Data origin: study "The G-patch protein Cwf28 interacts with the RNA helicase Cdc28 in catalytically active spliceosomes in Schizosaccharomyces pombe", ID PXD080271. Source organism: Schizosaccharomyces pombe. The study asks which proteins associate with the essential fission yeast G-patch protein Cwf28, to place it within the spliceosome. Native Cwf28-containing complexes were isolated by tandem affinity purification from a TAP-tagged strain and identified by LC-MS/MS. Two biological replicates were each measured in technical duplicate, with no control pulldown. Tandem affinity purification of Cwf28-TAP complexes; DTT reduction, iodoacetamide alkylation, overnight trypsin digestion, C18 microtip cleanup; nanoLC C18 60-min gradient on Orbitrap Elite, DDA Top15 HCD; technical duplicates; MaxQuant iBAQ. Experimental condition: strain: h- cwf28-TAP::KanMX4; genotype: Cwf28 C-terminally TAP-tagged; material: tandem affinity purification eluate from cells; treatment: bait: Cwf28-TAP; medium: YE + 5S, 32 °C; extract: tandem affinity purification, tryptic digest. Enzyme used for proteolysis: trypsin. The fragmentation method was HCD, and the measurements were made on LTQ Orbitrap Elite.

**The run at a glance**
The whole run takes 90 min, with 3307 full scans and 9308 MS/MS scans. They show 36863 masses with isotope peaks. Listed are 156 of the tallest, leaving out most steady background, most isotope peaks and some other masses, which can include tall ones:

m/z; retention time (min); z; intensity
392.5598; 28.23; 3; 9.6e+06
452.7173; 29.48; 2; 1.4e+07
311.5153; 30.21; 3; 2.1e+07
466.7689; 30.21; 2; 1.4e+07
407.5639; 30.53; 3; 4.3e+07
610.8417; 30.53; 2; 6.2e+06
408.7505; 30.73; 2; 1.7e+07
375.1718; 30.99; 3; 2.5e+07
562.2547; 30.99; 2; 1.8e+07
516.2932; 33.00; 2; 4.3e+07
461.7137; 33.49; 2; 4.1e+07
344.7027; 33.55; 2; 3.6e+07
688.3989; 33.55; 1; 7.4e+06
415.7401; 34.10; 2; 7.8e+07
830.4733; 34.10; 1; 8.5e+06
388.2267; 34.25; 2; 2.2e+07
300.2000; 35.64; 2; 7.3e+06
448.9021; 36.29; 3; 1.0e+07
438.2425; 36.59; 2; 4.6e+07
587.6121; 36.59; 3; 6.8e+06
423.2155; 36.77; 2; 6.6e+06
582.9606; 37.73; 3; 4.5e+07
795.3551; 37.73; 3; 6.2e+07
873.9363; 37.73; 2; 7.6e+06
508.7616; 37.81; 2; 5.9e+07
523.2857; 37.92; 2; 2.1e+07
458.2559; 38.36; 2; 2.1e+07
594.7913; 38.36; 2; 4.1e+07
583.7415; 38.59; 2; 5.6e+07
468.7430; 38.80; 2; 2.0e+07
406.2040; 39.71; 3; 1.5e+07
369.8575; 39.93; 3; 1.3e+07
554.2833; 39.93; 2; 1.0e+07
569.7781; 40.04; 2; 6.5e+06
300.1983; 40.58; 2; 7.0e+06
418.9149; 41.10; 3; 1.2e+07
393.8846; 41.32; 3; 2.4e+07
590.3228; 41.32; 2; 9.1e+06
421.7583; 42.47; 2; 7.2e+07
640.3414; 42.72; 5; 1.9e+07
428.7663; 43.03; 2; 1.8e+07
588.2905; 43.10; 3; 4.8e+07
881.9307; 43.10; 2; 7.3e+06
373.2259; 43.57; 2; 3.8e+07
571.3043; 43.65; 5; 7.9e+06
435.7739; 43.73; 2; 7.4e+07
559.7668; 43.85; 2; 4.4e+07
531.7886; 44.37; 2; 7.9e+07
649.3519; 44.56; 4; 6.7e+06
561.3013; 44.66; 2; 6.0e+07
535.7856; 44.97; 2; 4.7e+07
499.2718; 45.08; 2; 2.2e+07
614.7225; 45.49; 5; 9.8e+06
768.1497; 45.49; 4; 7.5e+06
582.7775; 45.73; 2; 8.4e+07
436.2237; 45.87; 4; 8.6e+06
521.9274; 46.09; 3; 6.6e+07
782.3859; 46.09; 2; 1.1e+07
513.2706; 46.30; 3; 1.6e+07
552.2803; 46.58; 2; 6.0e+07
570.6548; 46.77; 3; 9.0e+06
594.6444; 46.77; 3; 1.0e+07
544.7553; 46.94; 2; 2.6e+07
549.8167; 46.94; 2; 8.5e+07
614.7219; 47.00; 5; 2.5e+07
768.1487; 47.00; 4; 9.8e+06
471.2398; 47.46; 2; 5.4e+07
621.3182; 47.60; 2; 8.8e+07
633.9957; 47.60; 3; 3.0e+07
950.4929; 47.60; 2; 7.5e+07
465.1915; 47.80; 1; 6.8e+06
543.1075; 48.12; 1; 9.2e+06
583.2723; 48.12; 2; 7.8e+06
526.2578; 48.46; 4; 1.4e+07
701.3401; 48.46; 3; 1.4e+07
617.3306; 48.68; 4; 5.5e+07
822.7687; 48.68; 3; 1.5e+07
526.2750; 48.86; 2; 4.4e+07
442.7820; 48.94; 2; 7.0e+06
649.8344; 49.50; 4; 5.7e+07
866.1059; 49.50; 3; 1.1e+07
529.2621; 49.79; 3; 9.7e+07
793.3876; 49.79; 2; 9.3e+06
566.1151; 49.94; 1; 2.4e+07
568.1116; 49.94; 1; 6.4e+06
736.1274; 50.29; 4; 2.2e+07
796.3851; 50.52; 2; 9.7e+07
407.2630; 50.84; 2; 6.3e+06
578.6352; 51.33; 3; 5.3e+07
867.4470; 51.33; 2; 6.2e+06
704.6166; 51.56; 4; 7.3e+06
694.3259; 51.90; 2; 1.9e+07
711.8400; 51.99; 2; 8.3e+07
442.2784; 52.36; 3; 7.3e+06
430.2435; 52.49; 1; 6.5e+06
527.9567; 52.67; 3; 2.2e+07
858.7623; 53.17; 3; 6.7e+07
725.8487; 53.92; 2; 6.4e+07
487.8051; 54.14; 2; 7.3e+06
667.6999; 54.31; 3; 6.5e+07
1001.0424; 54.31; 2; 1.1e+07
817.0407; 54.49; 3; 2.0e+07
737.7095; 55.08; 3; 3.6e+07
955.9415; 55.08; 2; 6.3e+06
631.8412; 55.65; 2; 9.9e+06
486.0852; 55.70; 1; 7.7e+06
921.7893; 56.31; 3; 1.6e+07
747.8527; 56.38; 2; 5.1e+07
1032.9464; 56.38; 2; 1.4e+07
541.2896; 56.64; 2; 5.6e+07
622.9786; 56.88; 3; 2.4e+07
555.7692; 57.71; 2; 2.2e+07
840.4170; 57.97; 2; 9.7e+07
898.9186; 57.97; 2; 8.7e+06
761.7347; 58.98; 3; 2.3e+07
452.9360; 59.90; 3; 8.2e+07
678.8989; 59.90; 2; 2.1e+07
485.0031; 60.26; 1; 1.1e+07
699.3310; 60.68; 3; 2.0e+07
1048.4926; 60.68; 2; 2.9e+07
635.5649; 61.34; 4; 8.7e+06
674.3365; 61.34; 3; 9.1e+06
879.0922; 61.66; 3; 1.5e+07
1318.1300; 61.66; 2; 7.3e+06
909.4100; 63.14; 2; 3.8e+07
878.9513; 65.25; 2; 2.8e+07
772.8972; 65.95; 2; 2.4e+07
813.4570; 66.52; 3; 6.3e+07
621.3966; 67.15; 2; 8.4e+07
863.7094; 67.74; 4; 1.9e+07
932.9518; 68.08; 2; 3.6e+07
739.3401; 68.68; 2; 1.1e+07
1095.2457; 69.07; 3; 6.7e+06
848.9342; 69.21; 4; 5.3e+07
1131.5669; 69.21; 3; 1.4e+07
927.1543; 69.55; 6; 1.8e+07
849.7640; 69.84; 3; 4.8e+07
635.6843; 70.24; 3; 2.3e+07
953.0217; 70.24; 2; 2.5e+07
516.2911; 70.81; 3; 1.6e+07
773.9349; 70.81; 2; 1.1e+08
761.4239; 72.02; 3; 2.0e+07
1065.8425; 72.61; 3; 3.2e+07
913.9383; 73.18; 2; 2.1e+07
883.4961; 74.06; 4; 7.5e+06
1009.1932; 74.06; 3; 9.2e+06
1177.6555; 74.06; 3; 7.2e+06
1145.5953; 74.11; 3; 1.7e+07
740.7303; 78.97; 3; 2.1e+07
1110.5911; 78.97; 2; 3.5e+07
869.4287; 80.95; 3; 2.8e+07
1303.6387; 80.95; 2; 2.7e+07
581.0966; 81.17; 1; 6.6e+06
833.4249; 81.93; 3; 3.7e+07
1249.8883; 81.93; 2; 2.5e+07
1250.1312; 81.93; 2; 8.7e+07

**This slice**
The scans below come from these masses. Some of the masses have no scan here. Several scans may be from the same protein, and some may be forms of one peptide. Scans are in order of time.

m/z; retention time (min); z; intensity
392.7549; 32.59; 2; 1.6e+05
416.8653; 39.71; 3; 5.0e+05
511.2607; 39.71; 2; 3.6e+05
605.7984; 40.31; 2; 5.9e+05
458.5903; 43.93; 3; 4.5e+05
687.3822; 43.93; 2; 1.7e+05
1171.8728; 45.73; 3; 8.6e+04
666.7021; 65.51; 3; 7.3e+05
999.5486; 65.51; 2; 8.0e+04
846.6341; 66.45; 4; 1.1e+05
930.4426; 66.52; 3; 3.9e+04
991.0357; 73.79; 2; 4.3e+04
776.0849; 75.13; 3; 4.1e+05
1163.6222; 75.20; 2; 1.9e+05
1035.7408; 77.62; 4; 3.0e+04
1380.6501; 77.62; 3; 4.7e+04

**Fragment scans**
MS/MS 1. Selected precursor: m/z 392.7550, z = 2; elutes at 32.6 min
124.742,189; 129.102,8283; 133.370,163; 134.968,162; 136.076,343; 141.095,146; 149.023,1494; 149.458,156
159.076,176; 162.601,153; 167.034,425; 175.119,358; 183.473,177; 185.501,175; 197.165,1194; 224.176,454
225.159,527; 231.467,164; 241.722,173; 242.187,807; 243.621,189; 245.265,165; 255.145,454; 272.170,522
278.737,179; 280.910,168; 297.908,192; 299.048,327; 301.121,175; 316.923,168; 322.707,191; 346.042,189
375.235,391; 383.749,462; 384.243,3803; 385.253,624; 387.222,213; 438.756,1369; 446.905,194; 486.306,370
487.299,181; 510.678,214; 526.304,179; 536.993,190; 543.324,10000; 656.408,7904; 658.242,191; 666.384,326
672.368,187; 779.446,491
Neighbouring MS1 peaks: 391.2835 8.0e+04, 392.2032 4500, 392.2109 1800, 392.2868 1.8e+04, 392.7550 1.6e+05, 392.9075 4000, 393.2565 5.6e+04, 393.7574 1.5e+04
Ranking:
  KLGTIPR	99%
Source protein: Large ribosomal subunit protein eL34A (rpl3401, O42846) (or a close relative)
Labelled peaks:
159.076 int(GT)
175.119 y1
224.176 b2-H2O
225.159 b2-NH3
242.187 b2
255.145 y2-NH3
272.170 y2
383.749 parent-H2O(2+)
384.243 parent-NH3(2+)
385.253 y3
486.306 y4
526.304 y5-NH3
543.324 y5
656.408 y6

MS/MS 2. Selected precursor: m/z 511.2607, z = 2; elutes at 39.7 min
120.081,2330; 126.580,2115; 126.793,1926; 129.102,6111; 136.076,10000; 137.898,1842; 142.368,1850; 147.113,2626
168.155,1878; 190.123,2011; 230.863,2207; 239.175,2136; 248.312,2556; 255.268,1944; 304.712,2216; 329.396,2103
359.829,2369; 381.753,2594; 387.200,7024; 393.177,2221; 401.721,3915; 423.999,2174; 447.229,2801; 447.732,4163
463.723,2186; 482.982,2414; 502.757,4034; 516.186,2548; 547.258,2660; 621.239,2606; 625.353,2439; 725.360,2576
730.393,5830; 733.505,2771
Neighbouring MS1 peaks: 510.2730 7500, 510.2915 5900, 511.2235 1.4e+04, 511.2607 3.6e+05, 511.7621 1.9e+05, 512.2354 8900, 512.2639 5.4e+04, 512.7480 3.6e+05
Ranking: not identified

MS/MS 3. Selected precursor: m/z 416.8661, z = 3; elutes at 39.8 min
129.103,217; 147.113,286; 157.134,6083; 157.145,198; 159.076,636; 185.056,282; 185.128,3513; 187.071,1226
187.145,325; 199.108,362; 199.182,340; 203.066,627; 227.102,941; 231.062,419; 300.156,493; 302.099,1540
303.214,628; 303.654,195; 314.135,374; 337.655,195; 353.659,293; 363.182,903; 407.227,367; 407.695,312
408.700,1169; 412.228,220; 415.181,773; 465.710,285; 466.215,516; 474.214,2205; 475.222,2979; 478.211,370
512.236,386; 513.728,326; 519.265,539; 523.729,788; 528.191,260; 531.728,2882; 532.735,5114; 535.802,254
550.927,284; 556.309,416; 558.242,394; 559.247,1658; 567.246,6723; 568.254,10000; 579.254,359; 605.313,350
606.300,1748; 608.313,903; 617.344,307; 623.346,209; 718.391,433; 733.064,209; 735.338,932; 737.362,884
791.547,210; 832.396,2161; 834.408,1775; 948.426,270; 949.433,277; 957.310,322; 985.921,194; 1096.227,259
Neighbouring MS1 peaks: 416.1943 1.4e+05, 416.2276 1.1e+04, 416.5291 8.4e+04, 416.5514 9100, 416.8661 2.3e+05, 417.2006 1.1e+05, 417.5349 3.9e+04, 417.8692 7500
Ranking: no confident match

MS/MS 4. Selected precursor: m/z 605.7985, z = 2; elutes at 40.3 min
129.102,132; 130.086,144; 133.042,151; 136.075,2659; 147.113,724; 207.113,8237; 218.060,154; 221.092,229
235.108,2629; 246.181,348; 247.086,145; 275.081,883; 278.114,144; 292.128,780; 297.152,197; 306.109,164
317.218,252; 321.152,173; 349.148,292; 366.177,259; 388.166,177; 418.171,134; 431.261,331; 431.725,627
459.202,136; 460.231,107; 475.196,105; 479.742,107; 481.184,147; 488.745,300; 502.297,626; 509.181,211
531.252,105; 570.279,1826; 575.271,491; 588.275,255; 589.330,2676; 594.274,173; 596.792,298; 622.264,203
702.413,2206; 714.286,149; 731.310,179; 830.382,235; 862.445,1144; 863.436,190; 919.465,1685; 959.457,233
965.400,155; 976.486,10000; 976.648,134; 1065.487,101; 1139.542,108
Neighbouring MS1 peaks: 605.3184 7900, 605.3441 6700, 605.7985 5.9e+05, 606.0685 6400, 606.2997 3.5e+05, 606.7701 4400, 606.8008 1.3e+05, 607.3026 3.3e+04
Ranking:
  AYGGC[Carbamidomethyl]LSANAVK	99%
Source protein: Large ribosomal subunit protein eL34A (rpl3401, O42846) (or a close relative)
Labelled peaks:
129.102 y1-H2O
130.086 y1-NH3
133.042 immonium C(cam)
136.075 immonium Y
147.113 y1
207.113 a2
218.060 int(GC[Carbamidomethyl])
221.092 int(YG)
235.108 b2
246.181 y2
275.081 int(GGC[Carbamidomethyl])
278.114 int(YGG)
292.128 b3
317.218 y3
349.148 b4
388.166 int(GGC[Carbamidomethyl]L)
431.261 y4
431.725 y8(2+)
460.231 y9(2+)
479.742 y10-H2O(2+)
481.184 a5
488.745 y10(2+)
502.297 y5
509.181 b5
570.279 y11(2+)
589.330 y6
594.274 a6
596.792 parent-H2O(2+)
622.264 b6
702.413 y7
862.445 y8
919.465 y9
959.457 y10-NH3
976.486 y10
1139.542 y11

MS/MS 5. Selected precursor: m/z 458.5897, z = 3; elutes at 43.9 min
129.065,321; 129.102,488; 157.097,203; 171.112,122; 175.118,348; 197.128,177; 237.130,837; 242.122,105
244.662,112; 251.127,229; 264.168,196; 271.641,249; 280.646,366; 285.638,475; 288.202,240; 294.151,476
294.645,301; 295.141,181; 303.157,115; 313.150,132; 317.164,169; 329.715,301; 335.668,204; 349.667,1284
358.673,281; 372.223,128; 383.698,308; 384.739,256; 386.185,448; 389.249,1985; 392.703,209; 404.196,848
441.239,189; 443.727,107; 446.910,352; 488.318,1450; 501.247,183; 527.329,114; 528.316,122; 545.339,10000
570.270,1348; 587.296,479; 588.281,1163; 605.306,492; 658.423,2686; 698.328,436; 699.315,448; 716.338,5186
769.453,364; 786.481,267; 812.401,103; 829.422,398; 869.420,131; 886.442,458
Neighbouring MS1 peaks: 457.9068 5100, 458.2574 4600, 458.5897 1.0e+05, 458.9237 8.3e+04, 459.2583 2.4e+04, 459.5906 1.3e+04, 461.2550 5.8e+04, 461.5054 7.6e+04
Ranking:
  KGMSPSQIGVTLR	99%
Source protein: Small ribosomal subunit protein uS15 (rps13, P28189)
Labelled peaks:
129.102 int(GV-CO)
157.097 int(GV)
171.112 int(IG)
175.118 y1
242.122 b5-H2O(2+)
244.662 y4(2+)
251.127 b5(2+)
264.168 y5-H2O(2+)
285.638 b6-H2O(2+)
288.202 y2
294.645 b6(2+)
295.141 int(PSQ-H2O)
313.150 int(PSQ)
317.164 b3
329.715 y6(2+)
349.667 b7-H2O(2+)
358.673 b7(2+)
372.223 y3-NH3
384.739 y7-H2O(2+)
386.185 b4-H2O
389.249 y3
404.196 b4
443.727 b9(2+)
488.318 y4
501.247 b5
527.329 y5-H2O
528.316 y5-NH3
545.339 y5
570.270 b6-H2O
588.281 b6
658.423 y6
698.328 b7-H2O
699.315 b7-NH3
716.338 b7
769.453 y7-NH3
786.481 y7
812.401 b8-NH3
829.422 b8
869.420 b9-NH3
886.442 b9

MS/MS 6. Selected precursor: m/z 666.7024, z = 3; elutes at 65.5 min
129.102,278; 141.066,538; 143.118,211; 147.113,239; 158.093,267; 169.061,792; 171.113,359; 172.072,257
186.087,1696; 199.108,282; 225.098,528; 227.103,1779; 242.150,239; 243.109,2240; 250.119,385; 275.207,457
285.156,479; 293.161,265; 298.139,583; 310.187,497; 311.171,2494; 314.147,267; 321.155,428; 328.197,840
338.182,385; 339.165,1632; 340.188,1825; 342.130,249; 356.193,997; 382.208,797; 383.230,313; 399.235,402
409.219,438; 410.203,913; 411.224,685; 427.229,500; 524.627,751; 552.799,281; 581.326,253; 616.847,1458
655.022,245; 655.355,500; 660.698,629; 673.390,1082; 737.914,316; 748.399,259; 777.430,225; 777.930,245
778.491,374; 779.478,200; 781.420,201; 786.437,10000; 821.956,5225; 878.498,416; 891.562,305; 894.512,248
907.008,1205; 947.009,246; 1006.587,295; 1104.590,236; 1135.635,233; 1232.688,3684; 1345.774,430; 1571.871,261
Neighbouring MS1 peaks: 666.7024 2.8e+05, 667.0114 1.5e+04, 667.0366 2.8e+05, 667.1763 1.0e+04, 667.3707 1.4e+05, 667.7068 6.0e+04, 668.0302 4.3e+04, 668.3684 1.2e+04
Ranking:
  ANGLAPELPEDLYNLIKK	99%
Source protein: Small ribosomal subunit protein uS15 (rps13, P28189)
Labelled peaks:
129.102 y1-H2O
143.118 int(GL-CO)
147.113 y1
158.093 a2
169.061 b2-NH3
171.113 int(GL)
172.072 int(NG)
186.087 b2
199.108 int(PE-CO)
225.098 b3-H2O
227.103 int(PE)
242.150 int(GLA)
243.109 b3
275.207 y2
285.156 int(NGL)
298.139 int(APE)
328.197 a4
338.182 b4-H2O
339.165 b4-NH3
340.188 int(PEL)
342.130 int(PED)
356.193 b4
399.235 a5
409.219 b5-H2O
410.203 b5-NH3
411.224 int(LAPE)
427.229 b5
616.847 y10(2+)
660.698 parent-H2O(3+)
673.390 y11(2+)
737.914 y12(2+)
748.399 b8-H2O
777.430 y13-H2O(2+)
777.930 y13-NH3(2+)
786.437 y13(2+)
821.956 y14(2+)
878.498 y15(2+)
891.562 y7
907.008 y16(2+)
1006.587 y8
1135.635 y9
1232.688 y10
1345.774 y11
1571.871 y13

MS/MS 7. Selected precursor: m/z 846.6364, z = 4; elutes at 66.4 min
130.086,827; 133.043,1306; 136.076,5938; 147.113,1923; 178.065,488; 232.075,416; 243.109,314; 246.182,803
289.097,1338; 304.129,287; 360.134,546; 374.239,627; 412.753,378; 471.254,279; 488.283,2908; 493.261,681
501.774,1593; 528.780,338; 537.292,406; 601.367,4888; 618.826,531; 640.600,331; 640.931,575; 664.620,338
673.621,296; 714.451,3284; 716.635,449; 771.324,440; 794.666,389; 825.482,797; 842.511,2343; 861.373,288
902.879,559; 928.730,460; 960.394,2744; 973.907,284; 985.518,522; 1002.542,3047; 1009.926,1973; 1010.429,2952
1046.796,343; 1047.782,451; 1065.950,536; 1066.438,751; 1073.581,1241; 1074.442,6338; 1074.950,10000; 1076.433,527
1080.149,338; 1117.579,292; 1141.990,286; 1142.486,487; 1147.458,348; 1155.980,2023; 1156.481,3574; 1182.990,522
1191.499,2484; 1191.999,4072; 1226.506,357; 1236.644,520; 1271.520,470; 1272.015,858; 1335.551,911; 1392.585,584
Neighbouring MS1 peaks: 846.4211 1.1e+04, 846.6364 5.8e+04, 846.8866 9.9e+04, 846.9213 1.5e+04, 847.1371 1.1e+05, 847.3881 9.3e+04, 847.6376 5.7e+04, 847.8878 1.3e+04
Ranking:
  NSHNGFGFC[Carbamidomethyl]EFLHEQDVEYAC[Carbamidomethyl]QILNQVK	99%
Source protein: Spliceosome-associated protein 49 (sap49, O14102)
Labelled peaks:
130.086 y1-NH3
133.043 immonium C(cam)
136.076 immonium Y
147.113 y1
232.075 int(AC[Carbamidomethyl])
243.109 int(NQ)
246.182 y2
289.097 int(C[Carbamidomethyl]Q)
360.134 int(AC[Carbamidomethyl]Q)
374.239 y3
471.254 y4-NH3
488.283 y4
493.261 y8-NH3(2+)
501.774 y8(2+)
528.780 y9-NH3(2+)
537.292 y9(2+)
601.367 y5
618.826 y10(2+)
640.600 b16(3+)
640.931 b16(3+) isotope
673.621 b17(3+)
714.451 y6
716.635 b18(3+)
794.666 b20(3+)
825.482 y7-NH3
842.511 y7
861.373 b8
902.879 b15(2+)
960.394 b16(2+)
985.518 y8-NH3
1002.542 y8
1009.926 b17(2+)
1010.429 b17(2+) isotope
1046.796 b26(3+)
1073.581 y9
1074.442 b18(2+)
1074.950 b18(2+) isotope
1147.458 b19-NH3(2+)
1155.980 b19(2+)
1156.481 b19(2+) isotope
1182.990 b20-NH3(2+)
1191.499 b20(2+)
1191.999 b20(2+) isotope
1236.644 y10
1271.520 b21(2+)
1272.015 b21(2+) isotope
1335.551 b22(2+)
1392.585 b12-H2O

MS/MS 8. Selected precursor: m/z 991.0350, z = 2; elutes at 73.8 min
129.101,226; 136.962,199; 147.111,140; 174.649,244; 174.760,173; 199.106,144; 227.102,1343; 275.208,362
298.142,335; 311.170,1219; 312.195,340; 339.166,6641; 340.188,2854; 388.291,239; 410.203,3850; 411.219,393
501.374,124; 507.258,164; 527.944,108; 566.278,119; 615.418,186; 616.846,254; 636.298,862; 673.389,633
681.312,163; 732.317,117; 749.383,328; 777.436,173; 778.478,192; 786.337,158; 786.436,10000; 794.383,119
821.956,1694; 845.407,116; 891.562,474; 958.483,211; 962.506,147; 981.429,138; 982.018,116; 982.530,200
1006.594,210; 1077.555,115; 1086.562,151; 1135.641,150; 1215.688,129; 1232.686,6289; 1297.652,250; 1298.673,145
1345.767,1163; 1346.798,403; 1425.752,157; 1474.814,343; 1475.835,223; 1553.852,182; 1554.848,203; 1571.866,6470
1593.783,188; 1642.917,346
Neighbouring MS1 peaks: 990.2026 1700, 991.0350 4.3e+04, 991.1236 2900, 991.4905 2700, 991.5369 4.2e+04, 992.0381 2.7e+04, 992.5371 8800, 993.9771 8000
Compared with scan 6, this peptide measures about 17.03 Da lighter. The peaks in common include scan 6's y9, y10, y10(2+), y11, y11(2+), y13, y13(2+) and y14(2+). Moved by the same mass: that scan's b4 to 339.166, b5 to 410.203.
Ranking:
  AN[Ammonia-loss]GLAPELPEDLYNLIKK	70%
  other	30%
Source protein: Small ribosomal subunit protein uS15 (rps13, P28189), if the peptide is right
Labelled peaks:
129.101 y1-H2O
147.111 y1
199.106 int(PE-CO)
227.102 int(PE)
275.208 y2
298.142 int(APE)
311.170 a4
339.166 b4
340.188 int(PEL)
388.291 y3
410.203 b5
501.374 y4
507.258 b6
566.278 int(PELPE)
615.418 y5
616.846 y10(2+)
636.298 b7
673.389 y11(2+)
681.312 int(PELPED)
732.317 int(PEDLYN)
749.383 b8
777.436 y13-H2O(2+)
778.478 y6
786.436 y13(2+)
821.956 y14(2+)
891.562 y7
982.530 parent-NH3(2+)
1006.594 y8
1135.641 y9
1232.686 y10
1345.767 y11
1474.814 y12
1553.852 y13-H2O
1554.848 y13-NH3
1571.866 y13
1593.783 b15
1642.917 y14

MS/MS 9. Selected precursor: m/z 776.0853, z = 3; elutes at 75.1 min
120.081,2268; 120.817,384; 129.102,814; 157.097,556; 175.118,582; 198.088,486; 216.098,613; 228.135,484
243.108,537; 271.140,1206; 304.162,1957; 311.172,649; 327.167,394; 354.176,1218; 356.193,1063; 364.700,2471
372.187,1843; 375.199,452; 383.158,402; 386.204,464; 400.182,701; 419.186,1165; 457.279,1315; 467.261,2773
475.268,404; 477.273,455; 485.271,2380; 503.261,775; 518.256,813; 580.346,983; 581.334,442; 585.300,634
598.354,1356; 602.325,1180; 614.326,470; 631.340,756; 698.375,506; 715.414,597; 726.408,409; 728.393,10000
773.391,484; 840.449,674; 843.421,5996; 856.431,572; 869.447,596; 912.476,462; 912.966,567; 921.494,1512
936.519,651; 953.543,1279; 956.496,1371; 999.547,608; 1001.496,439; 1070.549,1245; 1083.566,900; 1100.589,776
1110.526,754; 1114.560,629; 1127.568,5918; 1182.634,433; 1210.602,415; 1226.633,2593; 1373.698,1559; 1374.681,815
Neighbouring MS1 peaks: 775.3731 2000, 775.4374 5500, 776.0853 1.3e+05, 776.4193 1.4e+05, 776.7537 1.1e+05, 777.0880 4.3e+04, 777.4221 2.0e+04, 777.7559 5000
Ranking:
  GVNTLIGANLFVGNLDPLVDER	99%
Source protein: Spliceosome-associated protein 49 (sap49, O14102)
Labelled peaks:
120.081 immonium F
129.102 a2
157.097 b2
175.118 y1
198.088 int(NT-H2O)
216.098 int(NT)
228.135 int(NL)
243.108 int(GAN)
271.140 b3
304.162 y2
354.176 b4-H2O
356.193 int(IGAN)
364.700 y6(2+)
372.187 b4
375.199 int(NLF)
400.182 int(GNLD)
419.186 y3
457.279 a5
467.261 b5-H2O
485.271 b5
518.256 y4
580.346 b6-H2O
581.334 b6-NH3
598.354 b6
631.340 y5
726.408 b8
728.393 y6
840.449 b9
843.421 y7
856.431 y16-NH3(2+)
912.476 y17-H2O(2+)
912.966 y17-NH3(2+)
921.494 y17(2+)
936.519 b10-NH3
953.543 b10
956.496 y8
1070.549 y9
1110.526 y10-NH3
1127.568 y10
1182.634 b12-NH3
1226.633 y11
1373.698 y12

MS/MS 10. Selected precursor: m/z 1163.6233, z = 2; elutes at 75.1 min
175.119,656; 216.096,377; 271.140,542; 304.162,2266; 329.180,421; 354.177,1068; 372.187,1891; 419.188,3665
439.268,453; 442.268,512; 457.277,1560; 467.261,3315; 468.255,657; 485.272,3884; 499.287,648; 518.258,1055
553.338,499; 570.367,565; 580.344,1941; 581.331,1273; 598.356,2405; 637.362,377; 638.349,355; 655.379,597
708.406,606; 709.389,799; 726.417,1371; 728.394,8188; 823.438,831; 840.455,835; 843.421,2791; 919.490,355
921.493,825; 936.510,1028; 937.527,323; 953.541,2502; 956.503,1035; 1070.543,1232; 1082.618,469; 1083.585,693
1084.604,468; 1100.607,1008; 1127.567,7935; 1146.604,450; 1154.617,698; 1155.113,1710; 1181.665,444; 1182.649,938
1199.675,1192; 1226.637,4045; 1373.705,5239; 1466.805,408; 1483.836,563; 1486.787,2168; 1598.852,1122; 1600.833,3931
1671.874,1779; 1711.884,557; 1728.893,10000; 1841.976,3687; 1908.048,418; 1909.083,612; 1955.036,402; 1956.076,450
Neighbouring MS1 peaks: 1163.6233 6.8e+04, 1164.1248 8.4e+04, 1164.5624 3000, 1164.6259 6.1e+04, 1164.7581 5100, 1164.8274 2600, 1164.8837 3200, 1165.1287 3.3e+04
Same neutral mass as scan 9, in a different charge state and at about the same time. Recurring here: that scan's y6, y7, y8, y9, y10, y11, y12 and y17(2+).
Ranking:
  GVNTLIGANLFVGNLDPLVDER	99%
Source protein: Spliceosome-associated protein 49 (sap49, O14102)
Labelled peaks:
175.119 y1
216.096 int(NT)
271.140 b3
304.162 y2
329.180 int(NTL)
354.177 b4-H2O
372.187 b4
419.188 y3
442.268 int(NTLI)
457.277 a5
467.261 b5-H2O
485.272 b5
518.258 y4
580.344 b6-H2O
581.331 b6-NH3
598.356 b6
637.362 b7-H2O
638.349 b7-NH3
655.379 b7
708.406 b8-H2O
709.389 b8-NH3
726.417 b8
728.394 y6
823.438 b9-NH3
840.455 b9
843.421 y7
921.493 y17(2+)
936.510 b10-NH3
953.541 b10
956.503 y8
1070.543 y9
1083.585 b11-NH3
1100.607 b11
1127.567 y10
1154.617 parent-H2O(2+)
1155.113 parent-NH3(2+)
1181.665 b12-H2O
1182.649 b12-NH3
1199.675 b12
1226.637 y11
1373.705 y12
1466.805 b15-NH3
1483.836 b15
1486.787 y13
1598.852 b16
1600.833 y14
1671.874 y15
1728.893 y16
1841.976 y17
1908.048 b19

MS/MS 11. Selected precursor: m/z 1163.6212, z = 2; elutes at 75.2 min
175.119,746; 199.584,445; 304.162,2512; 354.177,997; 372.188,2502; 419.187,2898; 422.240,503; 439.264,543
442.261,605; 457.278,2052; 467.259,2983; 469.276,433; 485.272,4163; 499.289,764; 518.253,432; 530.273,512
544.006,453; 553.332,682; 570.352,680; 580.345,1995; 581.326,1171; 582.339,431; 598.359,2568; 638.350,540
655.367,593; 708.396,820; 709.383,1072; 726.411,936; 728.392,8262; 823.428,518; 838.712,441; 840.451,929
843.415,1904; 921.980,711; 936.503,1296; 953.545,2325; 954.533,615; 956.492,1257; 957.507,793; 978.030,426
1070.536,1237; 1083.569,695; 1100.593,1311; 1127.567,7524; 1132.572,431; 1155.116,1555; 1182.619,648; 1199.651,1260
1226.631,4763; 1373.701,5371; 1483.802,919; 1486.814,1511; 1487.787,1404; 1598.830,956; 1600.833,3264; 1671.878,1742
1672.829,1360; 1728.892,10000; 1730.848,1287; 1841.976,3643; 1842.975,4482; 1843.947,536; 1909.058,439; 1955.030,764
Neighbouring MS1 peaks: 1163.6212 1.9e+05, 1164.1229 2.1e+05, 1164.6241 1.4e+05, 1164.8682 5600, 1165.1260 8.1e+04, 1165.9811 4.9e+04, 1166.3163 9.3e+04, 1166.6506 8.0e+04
The same precursor as scan 10 and at about the same time. Recurring here: that scan's y10, y11, y12, y13, y14, y15, y16 and y17.
Ranking:
  GVNTLIGANLFVGNLDPLVDER	99%
Source protein: Spliceosome-associated protein 49 (sap49, O14102)
Labelled peaks:
175.119 y1
304.162 y2
354.177 b4-H2O
372.188 b4
419.187 y3
442.261 int(NTLI)
457.278 a5
467.259 b5-H2O
485.272 b5
518.253 y4
580.345 b6-H2O
581.326 b6-NH3
598.359 b6
638.350 b7-NH3
655.367 b7
708.396 b8-H2O
709.383 b8-NH3
726.411 b8
728.392 y6
823.428 b9-NH3
840.451 b9
843.415 y7
936.503 b10-NH3
953.545 b10
956.492 y8
978.030 y18(2+)
1070.536 y9
1083.569 b11-NH3
1100.593 b11
1127.567 y10
1155.116 parent-NH3(2+)
1226.631 y11
1373.701 y12
1483.802 b15
1486.814 y13
1598.830 b16
1600.833 y14
1671.878 y15
1728.892 y16
1841.976 y17
1842.975 y17 isotope
1955.030 y18

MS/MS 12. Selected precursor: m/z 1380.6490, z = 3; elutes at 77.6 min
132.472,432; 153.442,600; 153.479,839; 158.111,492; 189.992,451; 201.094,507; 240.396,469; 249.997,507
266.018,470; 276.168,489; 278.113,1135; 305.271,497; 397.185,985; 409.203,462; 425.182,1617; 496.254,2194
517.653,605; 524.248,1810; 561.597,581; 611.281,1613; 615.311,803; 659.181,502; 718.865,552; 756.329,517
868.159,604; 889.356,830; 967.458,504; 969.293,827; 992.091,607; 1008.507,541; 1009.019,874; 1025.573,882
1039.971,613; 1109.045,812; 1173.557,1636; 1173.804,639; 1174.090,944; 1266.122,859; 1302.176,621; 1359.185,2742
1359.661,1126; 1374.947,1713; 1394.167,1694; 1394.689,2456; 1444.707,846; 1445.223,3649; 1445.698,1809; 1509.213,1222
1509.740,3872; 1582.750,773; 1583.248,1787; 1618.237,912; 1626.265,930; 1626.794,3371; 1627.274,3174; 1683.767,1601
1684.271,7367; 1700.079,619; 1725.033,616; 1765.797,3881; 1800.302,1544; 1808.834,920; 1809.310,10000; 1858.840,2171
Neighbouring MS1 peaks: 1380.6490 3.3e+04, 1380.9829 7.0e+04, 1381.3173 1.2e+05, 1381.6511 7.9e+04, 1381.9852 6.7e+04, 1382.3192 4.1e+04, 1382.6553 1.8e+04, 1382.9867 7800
Ranking:
  GYGFVSYDSFETADAAIEAMNNQFLMNKPITVSYAFK	90%
Source protein: Spliceosome-associated protein 49 (sap49, O14102)
Labelled peaks:
276.168 y2-H2O
278.113 b3
397.185 a4
425.182 b4
496.254 a5
524.248 b5
611.281 b6
615.311 y5
756.329 b7-H2O
889.356 b8
1025.573 y9
1109.045 y19(2+)
1173.557 y20(2+)
1374.947 parent-NH3(3+)
1394.167 y25(2+)
1444.707 y26(2+)
1509.213 y27(2+)
1582.750 y28(2+)
1583.248 y28(2+) isotope
1626.265 y29(2+)
1683.767 y30(2+)
1800.302 y32-NH3(2+)
1808.834 y32(2+)

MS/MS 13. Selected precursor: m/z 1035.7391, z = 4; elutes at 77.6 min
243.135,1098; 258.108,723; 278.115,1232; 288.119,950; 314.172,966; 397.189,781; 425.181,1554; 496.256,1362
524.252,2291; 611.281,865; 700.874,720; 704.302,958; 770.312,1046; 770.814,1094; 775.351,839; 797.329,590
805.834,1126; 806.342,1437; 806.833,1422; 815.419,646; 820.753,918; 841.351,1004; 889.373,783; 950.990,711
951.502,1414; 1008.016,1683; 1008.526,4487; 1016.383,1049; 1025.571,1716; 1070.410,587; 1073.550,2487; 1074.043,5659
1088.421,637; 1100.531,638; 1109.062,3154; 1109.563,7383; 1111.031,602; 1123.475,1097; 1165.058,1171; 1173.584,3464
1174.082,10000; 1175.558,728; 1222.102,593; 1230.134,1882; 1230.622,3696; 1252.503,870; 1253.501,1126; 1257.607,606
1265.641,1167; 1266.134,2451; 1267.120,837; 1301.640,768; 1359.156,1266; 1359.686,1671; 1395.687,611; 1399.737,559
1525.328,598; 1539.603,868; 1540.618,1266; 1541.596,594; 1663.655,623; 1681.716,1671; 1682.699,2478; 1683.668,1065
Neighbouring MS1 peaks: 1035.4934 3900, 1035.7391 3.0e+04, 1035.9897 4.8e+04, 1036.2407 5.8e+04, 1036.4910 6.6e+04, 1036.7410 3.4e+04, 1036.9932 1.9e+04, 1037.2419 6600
The same neutral mass as scan 12, in a different charge state and at about the same time. The peaks in common include that scan's b3, b4, b5, b6, b8, y9 and y19(2+).
Ranking:
  GYGFVSYDSFETADAAIEAMNNQFLMNKPITVSYAFK	90%
Source protein: Spliceosome-associated protein 49 (sap49, O14102)
Labelled peaks:
258.108 int(ADA)
278.115 b3
288.119 int(TAD)
314.172 int(AIE)
397.189 a4
425.181 b4
496.256 a5
524.252 b5
611.281 b6
815.419 y7
889.373 b8
950.990 y16(2+)
1008.016 y17(2+)
1008.526 y9-NH3
1025.571 y9
1073.550 y18(2+)
1074.043 y18(2+) isotope
1100.531 y19-NH3(2+)
1109.062 y19(2+)
1109.563 y19(2+) isotope
1123.475 b10
1165.058 y20-NH3(2+)
1173.584 y20(2+)
1230.134 y21(2+)
1252.503 b11
1253.501 b11 isotope
1265.641 y22(2+)
1266.134 y22(2+) isotope
1539.603 b14
1540.618 b14 isotope
1681.716 b16

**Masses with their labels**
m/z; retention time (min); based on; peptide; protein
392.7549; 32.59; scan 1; KLGTIPR; rpl3401 (or a close relative)
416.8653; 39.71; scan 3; unknown; -
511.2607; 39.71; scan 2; unknown; -
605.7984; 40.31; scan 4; AYGGC[Carbamidomethyl]LSANAVK; rpl3401 (or a close relative)
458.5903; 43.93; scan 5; KGMSPSQIGVTLR; rps13
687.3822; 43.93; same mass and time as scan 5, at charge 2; KGMSPSQIGVTLR; rps13
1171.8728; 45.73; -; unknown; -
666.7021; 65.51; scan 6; ANGLAPELPEDLYNLIKK; rps13
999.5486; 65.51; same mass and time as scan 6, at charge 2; ANGLAPELPEDLYNLIKK; rps13
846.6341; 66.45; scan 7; NSHNGFGFC[Carbamidomethyl]EFLHEQDVEYAC[Carbamidomethyl]QILNQVK; sap49
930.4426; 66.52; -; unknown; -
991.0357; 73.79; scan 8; AN[Ammonia-loss]GLAPELPEDLYNLIKK (uncertain); rps13, if the peptide is right
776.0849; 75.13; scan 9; GVNTLIGANLFVGNLDPLVDER; sap49
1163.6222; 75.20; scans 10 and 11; GVNTLIGANLFVGNLDPLVDER; sap49
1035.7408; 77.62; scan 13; GYGFVSYDSFETADAAIEAMNNQFLMNKPITVSYAFK; sap49
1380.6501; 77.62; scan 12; GYGFVSYDSFETADAAIEAMNNQFLMNKPITVSYAFK; sap49

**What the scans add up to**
- Scans 1 and 4: 2 peptides of Large ribosomal subunit protein eL34A (rpl3401, O42846). These scans cover residues 37-43 and 75-86 of its 112 residues. Each could also come from a close relative.
- Scans 5 and 6: 2 peptides of Small ribosomal subunit protein uS15 (rps13, P28189). These scans cover residues 43-55 and 77-94 of its 151 residues. Scan 8 may belong here too.
- Scans 7, 9, 10, 11, 12 and 13: 3 peptides of Spliceosome-associated protein 49 (sap49, O14102). These scans cover residues 49-76, 92-113 and 141-177 of its 335 residues.